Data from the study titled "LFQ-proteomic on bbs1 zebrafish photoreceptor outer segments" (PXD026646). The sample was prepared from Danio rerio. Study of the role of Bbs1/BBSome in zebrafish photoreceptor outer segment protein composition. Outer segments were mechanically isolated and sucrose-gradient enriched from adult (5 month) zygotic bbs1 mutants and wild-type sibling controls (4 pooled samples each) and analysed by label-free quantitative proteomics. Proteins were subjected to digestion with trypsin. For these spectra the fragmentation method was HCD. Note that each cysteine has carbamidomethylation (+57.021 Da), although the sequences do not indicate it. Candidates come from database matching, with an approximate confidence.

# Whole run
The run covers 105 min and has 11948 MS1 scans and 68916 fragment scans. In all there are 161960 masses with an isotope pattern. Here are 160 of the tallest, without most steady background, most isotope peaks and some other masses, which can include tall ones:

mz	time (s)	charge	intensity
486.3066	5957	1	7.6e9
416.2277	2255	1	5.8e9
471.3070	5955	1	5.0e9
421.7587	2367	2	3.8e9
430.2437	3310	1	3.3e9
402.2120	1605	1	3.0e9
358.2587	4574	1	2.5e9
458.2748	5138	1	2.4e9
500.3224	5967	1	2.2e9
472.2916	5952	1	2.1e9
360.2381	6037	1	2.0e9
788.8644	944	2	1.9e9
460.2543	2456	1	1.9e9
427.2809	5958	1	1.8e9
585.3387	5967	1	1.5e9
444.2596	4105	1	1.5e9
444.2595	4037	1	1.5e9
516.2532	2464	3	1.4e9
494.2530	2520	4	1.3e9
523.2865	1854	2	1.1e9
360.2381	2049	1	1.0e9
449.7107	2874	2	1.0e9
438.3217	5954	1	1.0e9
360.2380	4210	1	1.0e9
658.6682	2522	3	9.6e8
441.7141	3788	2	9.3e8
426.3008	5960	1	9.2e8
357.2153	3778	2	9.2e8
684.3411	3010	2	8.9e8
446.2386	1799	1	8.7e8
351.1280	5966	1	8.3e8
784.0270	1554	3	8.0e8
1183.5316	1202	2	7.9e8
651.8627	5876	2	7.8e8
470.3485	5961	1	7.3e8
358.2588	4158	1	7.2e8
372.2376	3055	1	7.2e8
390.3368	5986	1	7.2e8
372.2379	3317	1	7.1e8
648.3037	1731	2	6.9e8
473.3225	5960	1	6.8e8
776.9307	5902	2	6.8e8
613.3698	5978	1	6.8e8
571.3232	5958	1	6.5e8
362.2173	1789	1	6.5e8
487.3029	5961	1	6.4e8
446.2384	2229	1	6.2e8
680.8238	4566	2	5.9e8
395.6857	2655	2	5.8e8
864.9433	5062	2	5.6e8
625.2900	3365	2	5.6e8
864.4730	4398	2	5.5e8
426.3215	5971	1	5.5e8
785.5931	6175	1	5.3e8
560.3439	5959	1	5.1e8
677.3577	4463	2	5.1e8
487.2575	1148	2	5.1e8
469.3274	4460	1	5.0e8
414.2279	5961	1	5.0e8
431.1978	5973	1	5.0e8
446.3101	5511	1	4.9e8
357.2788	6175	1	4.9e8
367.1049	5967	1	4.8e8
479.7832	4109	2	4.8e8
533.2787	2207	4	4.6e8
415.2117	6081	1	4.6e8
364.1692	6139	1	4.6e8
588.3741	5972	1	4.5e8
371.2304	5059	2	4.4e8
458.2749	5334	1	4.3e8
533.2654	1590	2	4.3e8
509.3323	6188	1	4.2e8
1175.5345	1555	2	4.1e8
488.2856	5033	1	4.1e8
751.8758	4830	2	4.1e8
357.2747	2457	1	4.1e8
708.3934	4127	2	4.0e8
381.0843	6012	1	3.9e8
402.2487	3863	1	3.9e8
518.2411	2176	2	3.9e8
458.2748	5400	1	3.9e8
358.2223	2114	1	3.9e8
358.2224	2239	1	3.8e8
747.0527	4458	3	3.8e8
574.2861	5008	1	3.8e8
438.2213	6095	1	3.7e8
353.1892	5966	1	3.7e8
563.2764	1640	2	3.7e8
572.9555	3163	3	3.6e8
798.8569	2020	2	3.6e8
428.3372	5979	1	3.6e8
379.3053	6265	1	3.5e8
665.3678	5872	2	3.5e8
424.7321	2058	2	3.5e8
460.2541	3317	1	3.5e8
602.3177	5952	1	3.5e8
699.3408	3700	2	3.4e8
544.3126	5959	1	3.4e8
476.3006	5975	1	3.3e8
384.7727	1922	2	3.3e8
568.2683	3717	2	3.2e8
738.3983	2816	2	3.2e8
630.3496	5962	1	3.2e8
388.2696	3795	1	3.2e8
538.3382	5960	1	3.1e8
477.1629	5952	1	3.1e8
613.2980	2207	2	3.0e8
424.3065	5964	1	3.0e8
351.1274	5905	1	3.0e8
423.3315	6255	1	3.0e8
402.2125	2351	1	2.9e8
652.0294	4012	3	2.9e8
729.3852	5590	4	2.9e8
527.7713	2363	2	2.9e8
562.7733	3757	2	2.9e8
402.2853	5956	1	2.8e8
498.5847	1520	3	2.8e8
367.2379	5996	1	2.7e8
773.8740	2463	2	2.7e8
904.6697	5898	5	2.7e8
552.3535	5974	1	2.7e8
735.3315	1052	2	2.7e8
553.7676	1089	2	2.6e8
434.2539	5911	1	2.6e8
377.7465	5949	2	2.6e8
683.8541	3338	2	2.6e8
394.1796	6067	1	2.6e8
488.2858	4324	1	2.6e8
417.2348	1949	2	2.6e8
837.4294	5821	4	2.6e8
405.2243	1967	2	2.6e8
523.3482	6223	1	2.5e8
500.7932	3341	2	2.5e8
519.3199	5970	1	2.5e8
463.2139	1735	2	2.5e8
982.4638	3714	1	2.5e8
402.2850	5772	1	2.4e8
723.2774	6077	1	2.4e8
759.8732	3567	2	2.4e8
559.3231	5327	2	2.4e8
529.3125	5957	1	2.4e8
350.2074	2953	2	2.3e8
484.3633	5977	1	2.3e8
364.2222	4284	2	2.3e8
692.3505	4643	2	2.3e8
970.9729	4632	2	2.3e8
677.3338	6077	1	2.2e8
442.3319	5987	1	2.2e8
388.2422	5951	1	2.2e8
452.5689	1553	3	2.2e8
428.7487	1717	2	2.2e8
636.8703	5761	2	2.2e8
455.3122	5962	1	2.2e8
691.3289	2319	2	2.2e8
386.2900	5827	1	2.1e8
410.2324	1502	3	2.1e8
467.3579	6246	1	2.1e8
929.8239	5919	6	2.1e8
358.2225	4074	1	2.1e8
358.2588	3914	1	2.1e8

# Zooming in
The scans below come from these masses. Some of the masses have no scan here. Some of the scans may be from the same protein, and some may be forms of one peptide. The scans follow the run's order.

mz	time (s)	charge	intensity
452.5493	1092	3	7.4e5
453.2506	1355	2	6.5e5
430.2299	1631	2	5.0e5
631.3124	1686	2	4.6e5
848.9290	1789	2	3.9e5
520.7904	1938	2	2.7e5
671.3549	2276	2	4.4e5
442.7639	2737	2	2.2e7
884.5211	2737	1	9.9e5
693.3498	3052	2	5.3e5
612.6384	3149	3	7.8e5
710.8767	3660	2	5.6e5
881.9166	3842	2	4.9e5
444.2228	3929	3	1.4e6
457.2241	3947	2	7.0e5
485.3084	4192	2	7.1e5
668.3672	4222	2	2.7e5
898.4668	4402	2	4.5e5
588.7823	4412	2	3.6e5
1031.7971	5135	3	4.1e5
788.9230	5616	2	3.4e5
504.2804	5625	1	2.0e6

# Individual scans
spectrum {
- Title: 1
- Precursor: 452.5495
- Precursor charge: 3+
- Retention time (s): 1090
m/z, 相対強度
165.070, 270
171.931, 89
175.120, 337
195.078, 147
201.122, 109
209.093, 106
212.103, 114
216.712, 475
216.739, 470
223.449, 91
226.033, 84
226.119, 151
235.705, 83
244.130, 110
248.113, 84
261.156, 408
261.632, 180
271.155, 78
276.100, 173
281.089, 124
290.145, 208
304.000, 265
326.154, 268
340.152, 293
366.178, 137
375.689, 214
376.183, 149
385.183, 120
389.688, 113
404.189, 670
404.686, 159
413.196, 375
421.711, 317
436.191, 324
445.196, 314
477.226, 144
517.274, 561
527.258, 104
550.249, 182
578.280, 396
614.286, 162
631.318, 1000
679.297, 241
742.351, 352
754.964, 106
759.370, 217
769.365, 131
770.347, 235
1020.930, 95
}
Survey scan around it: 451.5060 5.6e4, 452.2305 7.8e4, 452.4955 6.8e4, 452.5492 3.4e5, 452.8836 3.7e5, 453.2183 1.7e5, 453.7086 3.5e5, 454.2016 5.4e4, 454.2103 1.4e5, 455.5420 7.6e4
Peak identities: [(261.156, "y2"), (376.183, "y3"), (477.226, "y4"), (578.280, "y5"), (614.286, "y10²⁺"), (413.196, "b4"), (550.249, "b5"), (679.297, "b6"), (340.152, "b6²⁺"), (389.688, "b7²⁺"), (244.130, "y2-NH3"), (248.113, "b3-H2O"), (366.178, "HEV internal")]
Proposed sequence: GAHFHEVTTDNK, probability 99%

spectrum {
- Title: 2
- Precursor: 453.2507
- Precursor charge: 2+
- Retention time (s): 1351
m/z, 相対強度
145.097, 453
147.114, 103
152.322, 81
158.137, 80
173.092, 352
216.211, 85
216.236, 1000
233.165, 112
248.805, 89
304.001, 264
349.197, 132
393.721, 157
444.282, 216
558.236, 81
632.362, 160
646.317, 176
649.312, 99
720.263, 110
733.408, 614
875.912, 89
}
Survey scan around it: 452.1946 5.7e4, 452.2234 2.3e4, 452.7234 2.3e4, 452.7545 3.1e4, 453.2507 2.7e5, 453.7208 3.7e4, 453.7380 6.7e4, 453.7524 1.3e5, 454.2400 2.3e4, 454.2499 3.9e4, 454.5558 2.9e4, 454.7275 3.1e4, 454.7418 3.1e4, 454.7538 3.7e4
Peak identities: [(147.114, "y1"), (444.282, "y4"), (632.362, "y6"), (733.408, "y7"), (173.092, "b2"), (393.721, "y8-H2O²⁺"), (145.097, "a2")]
Proposed sequence: TATSTPSIK, probability 99%

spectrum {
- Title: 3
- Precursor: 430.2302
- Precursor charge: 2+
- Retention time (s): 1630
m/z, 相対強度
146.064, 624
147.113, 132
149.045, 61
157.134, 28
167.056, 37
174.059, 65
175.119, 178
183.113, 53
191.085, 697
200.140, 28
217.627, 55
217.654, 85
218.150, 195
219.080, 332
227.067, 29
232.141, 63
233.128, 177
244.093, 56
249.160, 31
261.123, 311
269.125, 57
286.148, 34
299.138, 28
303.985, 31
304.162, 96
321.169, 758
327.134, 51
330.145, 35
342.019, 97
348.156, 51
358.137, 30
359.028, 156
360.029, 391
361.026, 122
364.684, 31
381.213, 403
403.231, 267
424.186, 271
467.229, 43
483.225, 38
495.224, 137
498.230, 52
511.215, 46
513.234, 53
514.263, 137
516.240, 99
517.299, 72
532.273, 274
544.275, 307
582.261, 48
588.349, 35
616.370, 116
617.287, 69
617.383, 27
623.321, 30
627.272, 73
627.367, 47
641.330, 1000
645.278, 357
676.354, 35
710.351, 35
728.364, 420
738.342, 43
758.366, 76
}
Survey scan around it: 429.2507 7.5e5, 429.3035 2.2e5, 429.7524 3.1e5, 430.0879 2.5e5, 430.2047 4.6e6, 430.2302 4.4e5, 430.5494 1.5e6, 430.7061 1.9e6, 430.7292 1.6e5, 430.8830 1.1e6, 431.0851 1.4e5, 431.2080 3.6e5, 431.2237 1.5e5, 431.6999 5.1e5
Peak identities: [(147.113, "y1"), (218.150, "y2"), (517.299, "y5"), (616.370, "y6"), (244.093, "b2"), (200.140, "y2-H2O"), (227.067, "b2-NH3"), (511.215, "b5-H2O")]
Proposed sequence: DQVDALAK, probability 90%
Looks chimeric with: MSPYYAK, charge 2, m/z 430.21; its peaks: b2 219.080, y3 381.213, y4 544.275, y5 641.330, y6 728.364

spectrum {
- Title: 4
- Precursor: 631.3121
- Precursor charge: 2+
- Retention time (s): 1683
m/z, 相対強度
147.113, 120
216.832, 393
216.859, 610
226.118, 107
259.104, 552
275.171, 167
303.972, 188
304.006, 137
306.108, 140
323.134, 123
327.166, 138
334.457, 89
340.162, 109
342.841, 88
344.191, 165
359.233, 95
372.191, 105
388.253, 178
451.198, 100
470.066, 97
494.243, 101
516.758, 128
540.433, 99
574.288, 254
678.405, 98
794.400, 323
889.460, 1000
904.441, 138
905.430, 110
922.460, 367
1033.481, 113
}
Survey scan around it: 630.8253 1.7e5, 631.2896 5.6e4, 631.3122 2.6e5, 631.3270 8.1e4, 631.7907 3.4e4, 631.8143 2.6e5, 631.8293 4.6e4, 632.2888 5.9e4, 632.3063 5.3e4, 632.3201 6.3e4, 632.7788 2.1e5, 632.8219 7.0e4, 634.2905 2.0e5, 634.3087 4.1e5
Peak identities: [(147.113, "y1"), (275.171, "y3"), (388.253, "y4"), (794.400, "y7"), (922.460, "y8"), (574.288, "y10²⁺"), (340.162, "b3"), (904.441, "y8-H2O"), (905.430, "y8-NH3"), (1033.481, "y9-NH3"), (516.758, "y9-H2O²⁺"), (323.134, "b3-NH3")]
Proposed sequence: NPQQYQDLGAK, probability 99%

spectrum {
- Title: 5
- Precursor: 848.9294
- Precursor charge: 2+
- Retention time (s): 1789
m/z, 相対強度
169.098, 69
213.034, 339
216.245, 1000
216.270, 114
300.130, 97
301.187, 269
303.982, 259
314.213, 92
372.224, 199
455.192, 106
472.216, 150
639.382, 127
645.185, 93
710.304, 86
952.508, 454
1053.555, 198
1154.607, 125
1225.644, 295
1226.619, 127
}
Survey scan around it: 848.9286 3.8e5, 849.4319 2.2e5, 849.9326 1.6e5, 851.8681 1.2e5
Peak identities: [(301.187, "y3"), (372.224, "y4"), (639.382, "y7"), (952.508, "y10"), (1053.555, "y11"), (1154.607, "y12"), (1225.644, "y13"), (472.216, "b5"), (455.192, "b5-NH3"), (169.098, "PA internal"), (300.130, "ANN internal")]
Proposed sequence: TANNAATTPSEPAVAPGK, probability 90%

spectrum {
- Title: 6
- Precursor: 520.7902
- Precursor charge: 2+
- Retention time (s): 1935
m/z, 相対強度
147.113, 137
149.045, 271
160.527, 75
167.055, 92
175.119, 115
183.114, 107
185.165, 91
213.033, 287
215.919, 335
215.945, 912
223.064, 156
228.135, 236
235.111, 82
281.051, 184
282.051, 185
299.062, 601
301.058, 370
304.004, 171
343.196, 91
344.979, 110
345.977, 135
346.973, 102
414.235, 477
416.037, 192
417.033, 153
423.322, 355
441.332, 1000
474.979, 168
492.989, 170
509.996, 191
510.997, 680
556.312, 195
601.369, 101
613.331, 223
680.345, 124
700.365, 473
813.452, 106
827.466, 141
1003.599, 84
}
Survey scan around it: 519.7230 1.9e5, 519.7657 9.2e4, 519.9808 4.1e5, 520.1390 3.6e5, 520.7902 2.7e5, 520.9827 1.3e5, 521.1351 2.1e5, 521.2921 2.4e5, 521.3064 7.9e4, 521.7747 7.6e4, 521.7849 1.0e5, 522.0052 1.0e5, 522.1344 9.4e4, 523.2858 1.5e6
Peak identities: [(147.113, "y1"), (556.312, "y6"), (613.331, "y7"), (700.365, "y8"), (813.452, "y9"), (228.135, "b3")]
Proposed sequence: GAVLSGPPGTGK, probability 90%

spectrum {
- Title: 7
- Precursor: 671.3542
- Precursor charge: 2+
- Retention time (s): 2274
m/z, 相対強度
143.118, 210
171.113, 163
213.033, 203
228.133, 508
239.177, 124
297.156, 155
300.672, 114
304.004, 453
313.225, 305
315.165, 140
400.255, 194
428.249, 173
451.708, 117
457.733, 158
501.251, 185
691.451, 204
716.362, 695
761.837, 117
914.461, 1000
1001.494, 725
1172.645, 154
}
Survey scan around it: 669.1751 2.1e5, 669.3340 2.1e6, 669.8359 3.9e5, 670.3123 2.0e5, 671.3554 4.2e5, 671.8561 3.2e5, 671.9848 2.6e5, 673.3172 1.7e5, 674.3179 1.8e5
Peak identities: [(716.362, "y6"), (914.461, "y8"), (457.733, "y8²⁺"), (1001.494, "y9"), (501.251, "y9²⁺"), (171.113, "b2"), (228.133, "b3"), (428.249, "b5"), (143.118, "a2"), (400.255, "a5")]
Proposed sequence: GLGLSPTPEQQSK, probability 90%

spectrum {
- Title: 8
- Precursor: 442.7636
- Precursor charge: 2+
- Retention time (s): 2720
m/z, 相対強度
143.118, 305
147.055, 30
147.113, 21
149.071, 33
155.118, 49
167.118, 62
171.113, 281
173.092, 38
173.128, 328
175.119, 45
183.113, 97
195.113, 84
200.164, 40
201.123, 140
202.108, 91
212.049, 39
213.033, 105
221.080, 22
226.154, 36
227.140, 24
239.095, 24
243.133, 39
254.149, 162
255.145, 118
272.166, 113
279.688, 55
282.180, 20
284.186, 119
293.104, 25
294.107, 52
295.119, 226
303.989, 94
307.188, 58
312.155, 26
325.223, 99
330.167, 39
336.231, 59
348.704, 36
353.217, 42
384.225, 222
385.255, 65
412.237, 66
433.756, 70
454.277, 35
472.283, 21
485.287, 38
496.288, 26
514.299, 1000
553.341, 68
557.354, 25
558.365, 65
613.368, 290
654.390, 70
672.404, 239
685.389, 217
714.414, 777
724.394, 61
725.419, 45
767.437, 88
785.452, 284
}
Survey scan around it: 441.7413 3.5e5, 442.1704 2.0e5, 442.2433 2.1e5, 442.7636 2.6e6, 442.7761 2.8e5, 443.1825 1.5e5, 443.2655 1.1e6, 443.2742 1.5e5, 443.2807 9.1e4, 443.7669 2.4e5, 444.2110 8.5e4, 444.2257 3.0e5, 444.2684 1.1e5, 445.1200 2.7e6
Peak identities: [(175.119, "y1"), (385.255, "y3"), (307.188, "y5²⁺"), (714.414, "y6"), (785.452, "y7"), (171.113, "b2"), (272.166, "b3"), (255.145, "y2-NH3"), (348.704, "y6-H2O²⁺"), (767.437, "y7-H2O"), (384.225, "y7-H2O²⁺"), (254.149, "b3-H2O"), (143.118, "a2"), (433.756, "precursor-H2O²⁺"), (173.092, "AT internal"), (312.155, "TLD-H2O internal"), (330.167, "TLD internal")]
Proposed sequence: VATLDLPR, probability 99%

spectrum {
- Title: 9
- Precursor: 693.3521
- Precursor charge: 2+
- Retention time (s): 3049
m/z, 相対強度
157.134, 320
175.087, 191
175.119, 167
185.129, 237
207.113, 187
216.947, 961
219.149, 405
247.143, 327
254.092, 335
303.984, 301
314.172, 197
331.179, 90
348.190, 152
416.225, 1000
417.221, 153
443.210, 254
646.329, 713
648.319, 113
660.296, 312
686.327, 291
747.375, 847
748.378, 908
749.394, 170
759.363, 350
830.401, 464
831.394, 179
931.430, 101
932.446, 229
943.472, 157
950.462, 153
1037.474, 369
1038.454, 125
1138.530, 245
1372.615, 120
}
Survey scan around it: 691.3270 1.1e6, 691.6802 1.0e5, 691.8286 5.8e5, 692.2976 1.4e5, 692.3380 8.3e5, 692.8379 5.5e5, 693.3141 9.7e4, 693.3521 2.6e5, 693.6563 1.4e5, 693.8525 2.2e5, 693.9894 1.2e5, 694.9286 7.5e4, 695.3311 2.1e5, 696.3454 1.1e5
Peak identities: [(175.119, "y1"), (416.225, "y4"), (660.296, "y6"), (759.363, "y7"), (830.401, "y8"), (185.129, "b2"), (314.172, "b3"), (443.210, "b4"), (157.134, "a2")]
Proposed sequence: AIEELAVEDPGSR, probability 99%

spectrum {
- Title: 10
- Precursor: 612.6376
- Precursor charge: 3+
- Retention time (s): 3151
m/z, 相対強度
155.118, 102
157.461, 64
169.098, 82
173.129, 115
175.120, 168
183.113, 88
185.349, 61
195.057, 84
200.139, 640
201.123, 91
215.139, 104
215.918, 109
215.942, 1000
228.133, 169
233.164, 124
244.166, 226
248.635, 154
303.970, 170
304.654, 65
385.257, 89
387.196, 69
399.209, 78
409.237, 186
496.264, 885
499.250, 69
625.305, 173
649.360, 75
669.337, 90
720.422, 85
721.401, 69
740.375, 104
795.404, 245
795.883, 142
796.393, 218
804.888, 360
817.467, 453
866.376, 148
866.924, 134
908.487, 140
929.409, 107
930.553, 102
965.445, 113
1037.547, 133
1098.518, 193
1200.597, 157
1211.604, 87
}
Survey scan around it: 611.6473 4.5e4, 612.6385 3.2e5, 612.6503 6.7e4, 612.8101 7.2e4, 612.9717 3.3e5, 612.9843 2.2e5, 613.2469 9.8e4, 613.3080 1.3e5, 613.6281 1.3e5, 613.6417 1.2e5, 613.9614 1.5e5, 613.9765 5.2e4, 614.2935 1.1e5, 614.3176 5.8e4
Peak identities: [(175.120, "y1"), (399.209, "y3"), (496.264, "y4"), (248.635, "y4²⁺"), (625.305, "y5"), (795.404, "y7"), (908.487, "y8"), (1037.547, "y9"), (1200.597, "y10"), (669.337, "y11²⁺"), (740.375, "y13²⁺"), (804.888, "y14²⁺"), (228.133, "b2"), (499.250, "b5"), (1098.518, "b10"), (1211.604, "b11"), (795.883, "y14-H2O²⁺"), (796.393, "y14-NH3²⁺"), (200.139, "a2")]
Proposed sequence: NLEAAHYELGLEPSHR, probability 99%

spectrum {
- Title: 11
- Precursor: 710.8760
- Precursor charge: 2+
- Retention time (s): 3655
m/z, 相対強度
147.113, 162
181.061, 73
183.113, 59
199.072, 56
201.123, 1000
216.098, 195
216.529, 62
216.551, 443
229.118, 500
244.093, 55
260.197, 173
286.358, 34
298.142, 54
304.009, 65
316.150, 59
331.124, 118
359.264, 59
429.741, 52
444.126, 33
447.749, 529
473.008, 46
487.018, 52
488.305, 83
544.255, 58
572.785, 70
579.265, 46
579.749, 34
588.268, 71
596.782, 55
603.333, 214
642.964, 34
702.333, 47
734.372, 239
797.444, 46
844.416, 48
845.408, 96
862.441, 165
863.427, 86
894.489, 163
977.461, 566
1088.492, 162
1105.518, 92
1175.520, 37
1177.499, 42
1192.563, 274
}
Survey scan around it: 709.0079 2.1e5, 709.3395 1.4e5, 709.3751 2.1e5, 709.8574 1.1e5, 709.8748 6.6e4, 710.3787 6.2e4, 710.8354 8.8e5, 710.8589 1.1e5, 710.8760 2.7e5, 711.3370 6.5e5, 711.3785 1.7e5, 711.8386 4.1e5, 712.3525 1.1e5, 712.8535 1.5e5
Peak identities: none made
Proposed sequence: none found
A peptide near this m/z would explain some peaks: DLSQDQMDEVLK, charge 2, m/z 710.84; its peaks: y1 147.113, b2 229.118, y2 260.197, b3 316.150, y3 359.264, y4 488.305, y5 603.333, y6 734.372, y8 977.461, y9 1105.518

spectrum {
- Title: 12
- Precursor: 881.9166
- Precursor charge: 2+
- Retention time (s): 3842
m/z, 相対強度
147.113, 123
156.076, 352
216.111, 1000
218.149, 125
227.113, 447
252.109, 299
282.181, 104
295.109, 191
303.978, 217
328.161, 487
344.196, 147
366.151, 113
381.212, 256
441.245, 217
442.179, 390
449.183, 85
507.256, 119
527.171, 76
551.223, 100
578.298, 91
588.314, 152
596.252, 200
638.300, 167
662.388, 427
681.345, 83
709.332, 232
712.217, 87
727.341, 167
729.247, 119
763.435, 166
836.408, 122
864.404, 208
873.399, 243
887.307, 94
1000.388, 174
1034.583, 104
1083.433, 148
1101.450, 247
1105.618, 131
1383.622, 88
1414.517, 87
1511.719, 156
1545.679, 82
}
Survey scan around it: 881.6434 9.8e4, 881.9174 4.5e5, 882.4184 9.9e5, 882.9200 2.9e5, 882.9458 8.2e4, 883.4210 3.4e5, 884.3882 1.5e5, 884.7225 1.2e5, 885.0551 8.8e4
Peak identities: none made
Proposed sequence: no reliable match

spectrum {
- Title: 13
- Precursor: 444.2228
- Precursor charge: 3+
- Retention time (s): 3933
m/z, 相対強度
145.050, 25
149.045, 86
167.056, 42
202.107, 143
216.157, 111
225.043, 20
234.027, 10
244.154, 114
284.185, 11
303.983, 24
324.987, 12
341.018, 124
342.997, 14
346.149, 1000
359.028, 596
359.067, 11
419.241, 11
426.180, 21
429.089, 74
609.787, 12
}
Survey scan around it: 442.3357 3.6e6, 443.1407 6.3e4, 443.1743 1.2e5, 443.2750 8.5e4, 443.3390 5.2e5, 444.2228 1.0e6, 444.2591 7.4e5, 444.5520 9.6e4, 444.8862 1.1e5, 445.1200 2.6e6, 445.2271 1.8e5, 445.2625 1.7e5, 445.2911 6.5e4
Peak identities: none made
Proposed sequence: none found

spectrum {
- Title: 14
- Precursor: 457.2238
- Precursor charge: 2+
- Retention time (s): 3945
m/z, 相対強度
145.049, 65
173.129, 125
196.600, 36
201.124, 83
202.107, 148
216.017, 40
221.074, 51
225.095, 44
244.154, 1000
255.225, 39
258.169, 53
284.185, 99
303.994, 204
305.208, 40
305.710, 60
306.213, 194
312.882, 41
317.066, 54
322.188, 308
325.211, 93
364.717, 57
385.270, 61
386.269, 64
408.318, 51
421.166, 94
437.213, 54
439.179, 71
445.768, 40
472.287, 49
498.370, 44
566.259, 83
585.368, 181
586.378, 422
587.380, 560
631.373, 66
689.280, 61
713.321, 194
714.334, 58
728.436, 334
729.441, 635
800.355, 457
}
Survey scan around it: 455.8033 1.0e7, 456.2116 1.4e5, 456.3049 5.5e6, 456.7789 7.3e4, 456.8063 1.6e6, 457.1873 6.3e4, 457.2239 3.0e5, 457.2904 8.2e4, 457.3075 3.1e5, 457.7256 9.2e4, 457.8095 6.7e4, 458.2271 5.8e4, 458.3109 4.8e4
Peak identities: [(322.188, "y2"), (437.213, "y3"), (566.259, "y4"), (713.321, "y5"), (800.355, "y6"), (201.124, "b2"), (173.129, "a2")]
Proposed sequence: ISFEDFR, probability 99%

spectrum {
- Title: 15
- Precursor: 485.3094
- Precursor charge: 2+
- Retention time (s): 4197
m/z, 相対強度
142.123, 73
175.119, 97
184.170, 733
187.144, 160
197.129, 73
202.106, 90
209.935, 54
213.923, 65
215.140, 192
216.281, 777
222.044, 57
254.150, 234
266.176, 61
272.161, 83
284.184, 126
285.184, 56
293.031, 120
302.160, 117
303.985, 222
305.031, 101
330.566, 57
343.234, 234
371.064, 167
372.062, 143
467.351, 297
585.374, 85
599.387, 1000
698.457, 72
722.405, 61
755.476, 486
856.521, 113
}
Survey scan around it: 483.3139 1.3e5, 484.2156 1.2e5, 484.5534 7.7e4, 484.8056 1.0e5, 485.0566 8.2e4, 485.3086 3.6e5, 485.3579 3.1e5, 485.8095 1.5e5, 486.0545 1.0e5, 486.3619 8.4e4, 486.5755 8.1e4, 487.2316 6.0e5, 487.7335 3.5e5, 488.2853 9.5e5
Peak identities: [(175.119, "y1"), (599.387, "y5"), (698.457, "y6"), (755.476, "y7"), (856.521, "y8"), (215.140, "b2"), (272.161, "b3"), (197.129, "b2-H2O"), (254.150, "b3-H2O"), (187.144, "a2")]
Proposed sequence: LTGVPTLLR, probability 99%

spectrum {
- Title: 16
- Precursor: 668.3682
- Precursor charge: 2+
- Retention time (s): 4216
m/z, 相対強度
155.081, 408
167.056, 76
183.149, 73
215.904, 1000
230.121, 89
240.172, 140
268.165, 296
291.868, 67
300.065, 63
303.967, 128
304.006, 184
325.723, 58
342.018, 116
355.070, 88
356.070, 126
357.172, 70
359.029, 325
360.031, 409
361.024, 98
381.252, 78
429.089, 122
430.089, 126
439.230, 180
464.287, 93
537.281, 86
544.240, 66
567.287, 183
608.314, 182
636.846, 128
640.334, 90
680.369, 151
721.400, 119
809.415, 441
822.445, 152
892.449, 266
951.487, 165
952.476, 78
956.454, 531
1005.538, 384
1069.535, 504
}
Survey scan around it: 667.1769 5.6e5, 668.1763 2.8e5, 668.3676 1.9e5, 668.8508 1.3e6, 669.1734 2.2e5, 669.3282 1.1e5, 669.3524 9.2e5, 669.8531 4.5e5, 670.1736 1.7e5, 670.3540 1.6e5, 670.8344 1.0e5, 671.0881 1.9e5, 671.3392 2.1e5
Peak identities: [(537.281, "y5"), (608.314, "y6"), (721.400, "y7"), (822.445, "y8"), (951.487, "y9")]
Proposed sequence: IGTLETLAAAGYR, probability 90%
Looks chimeric with: GPILM[Oxidation]ELQTYR, charge 2, m/z 668.85; its peaks: b2 155.081, b3 268.165, b4 381.252, y3 439.230, y4 567.287, y5 680.369, y6 809.415, y7 956.454, y8 1069.535

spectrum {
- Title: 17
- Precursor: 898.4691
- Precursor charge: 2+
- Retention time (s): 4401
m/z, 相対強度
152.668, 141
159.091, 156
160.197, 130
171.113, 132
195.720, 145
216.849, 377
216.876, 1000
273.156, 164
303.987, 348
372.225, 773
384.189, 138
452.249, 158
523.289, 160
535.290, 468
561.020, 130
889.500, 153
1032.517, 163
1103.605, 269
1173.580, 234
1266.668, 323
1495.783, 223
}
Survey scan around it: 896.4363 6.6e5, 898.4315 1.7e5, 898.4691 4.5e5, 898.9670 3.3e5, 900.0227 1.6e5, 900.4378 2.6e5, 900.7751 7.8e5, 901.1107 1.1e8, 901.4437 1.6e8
Peak identities: [(372.225, "y3"), (535.290, "y4"), (889.500, "y7"), (1103.605, "y9"), (1266.668, "y10"), (1495.783, "y12"), (384.189, "b5-H2O")]
Proposed sequence: GSGVTQYDVIQIYPQK, probability 90%

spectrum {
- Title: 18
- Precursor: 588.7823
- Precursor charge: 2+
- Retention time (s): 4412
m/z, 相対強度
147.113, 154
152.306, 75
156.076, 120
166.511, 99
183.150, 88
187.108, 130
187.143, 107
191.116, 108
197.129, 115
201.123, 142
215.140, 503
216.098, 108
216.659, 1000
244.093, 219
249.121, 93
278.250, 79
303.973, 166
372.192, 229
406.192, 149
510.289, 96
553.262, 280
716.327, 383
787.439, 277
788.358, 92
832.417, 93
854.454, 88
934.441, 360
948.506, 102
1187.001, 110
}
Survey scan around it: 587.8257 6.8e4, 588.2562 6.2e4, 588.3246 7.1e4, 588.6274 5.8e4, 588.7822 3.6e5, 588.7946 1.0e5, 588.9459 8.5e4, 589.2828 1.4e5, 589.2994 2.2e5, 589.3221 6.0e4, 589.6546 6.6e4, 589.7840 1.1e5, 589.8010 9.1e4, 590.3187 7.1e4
Peak identities: [(147.113, "y1"), (406.192, "y4"), (553.262, "y5"), (716.327, "y6"), (934.441, "y8"), (372.192, "b3-H2O"), (215.140, "a2")]
Proposed sequence: EIFAYFSGDK, probability 95%

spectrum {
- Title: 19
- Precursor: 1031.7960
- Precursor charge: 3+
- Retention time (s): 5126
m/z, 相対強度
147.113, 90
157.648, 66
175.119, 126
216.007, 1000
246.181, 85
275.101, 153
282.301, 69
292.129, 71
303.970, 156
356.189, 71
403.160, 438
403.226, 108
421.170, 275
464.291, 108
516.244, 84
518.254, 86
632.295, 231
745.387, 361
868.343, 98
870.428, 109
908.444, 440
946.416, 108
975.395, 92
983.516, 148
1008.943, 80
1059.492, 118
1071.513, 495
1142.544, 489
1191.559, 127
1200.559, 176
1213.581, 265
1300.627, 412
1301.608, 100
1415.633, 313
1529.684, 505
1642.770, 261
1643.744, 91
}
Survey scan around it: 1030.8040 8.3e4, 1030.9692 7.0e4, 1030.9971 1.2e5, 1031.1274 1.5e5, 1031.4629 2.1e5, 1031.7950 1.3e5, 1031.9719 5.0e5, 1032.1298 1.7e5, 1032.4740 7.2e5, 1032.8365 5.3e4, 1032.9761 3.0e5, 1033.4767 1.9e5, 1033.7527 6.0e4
Peak identities: none made
Proposed sequence: not identified

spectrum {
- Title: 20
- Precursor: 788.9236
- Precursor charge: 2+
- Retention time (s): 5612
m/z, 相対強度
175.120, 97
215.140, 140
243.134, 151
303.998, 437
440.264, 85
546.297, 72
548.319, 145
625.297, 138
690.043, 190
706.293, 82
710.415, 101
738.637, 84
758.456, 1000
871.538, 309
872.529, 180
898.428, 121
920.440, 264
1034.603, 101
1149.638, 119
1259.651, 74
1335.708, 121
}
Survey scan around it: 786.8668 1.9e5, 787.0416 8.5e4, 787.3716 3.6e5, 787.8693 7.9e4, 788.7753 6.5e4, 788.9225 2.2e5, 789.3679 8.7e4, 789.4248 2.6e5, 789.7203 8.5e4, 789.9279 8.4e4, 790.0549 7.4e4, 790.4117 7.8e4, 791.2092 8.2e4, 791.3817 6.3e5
Peak identities: [(175.120, "y1"), (548.319, "y4"), (758.456, "y6"), (871.538, "y7"), (1034.603, "y8"), (243.134, "b2"), (898.428, "b8-H2O"), (215.140, "a2")]
Proposed sequence: IEGENYLPLPLYR, probability 99%

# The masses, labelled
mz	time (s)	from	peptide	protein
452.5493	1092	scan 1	GAHFHEVTTDNK	glra3
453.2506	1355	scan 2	TATSTPSIK	coro1ca
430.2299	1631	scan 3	DQVDALAK	bdh2
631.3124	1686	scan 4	NPQQYQDLGAK	afg3l1
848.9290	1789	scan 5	TANNAATTPSEPAVAPGK	glra3
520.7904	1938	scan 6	GAVLSGPPGTGK	afg3l1
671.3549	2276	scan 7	GLGLSPTPEQQSK	dglucy
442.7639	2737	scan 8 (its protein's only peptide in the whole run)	VATLDLPR	col5a3b (rests on one peptide)
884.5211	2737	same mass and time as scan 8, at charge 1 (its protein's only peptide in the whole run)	VATLDLPR	col5a3b (rests on one peptide)
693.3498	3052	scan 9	AIEELAVEDPGSR	dglucy
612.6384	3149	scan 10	NLEAAHYELGLEPSHR	afg3l1
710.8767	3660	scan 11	unknown	-
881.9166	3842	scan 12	unknown	-
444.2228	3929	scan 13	unknown	-
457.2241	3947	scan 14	ISFEDFR	cetn3
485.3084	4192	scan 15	LTGVPTLLR	txndc17
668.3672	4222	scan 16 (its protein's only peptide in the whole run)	IGTLETLAAAGYR	abhd14b (rests on one peptide)
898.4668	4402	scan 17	GSGVTQYDVIQIYPQK	itgb5
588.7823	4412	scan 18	EIFAYFSGDK	txndc17
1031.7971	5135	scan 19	unknown	-
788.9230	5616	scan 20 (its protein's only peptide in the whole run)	IEGENYLPLPLYR	selenot1a (rests on one peptide)
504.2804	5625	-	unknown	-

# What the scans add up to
- Scans 1 and 5: 2 peptides of Glycine receptor subunit alpha-3 isoform X1 (glra3, A0A8M9Q7Y2). These scans cover residues 138-149 and 422-439 of its 489 residues.
- Scans 4, 6 and 10: 3 peptides of Mitochondrial inner membrane m-AAA protease component AFG3L1 (afg3l1, E7F6D6). These scans cover residues 178-193, 281-291 and 295-306 of its 751 residues.
- Scans 7 and 9: 2 peptides of D-glutamate cyclase, mitochondrial isoform X1 (dglucy, A0AC58HPL8). These scans cover residues 300-312 and 549-561 of its 618 residues.
- Scans 15 and 18: 2 peptides of Thioredoxin domain-containing protein 17 (txndc17, Q6DBT3). These scans cover residues 26-35 and 90-98 of its 123 residues.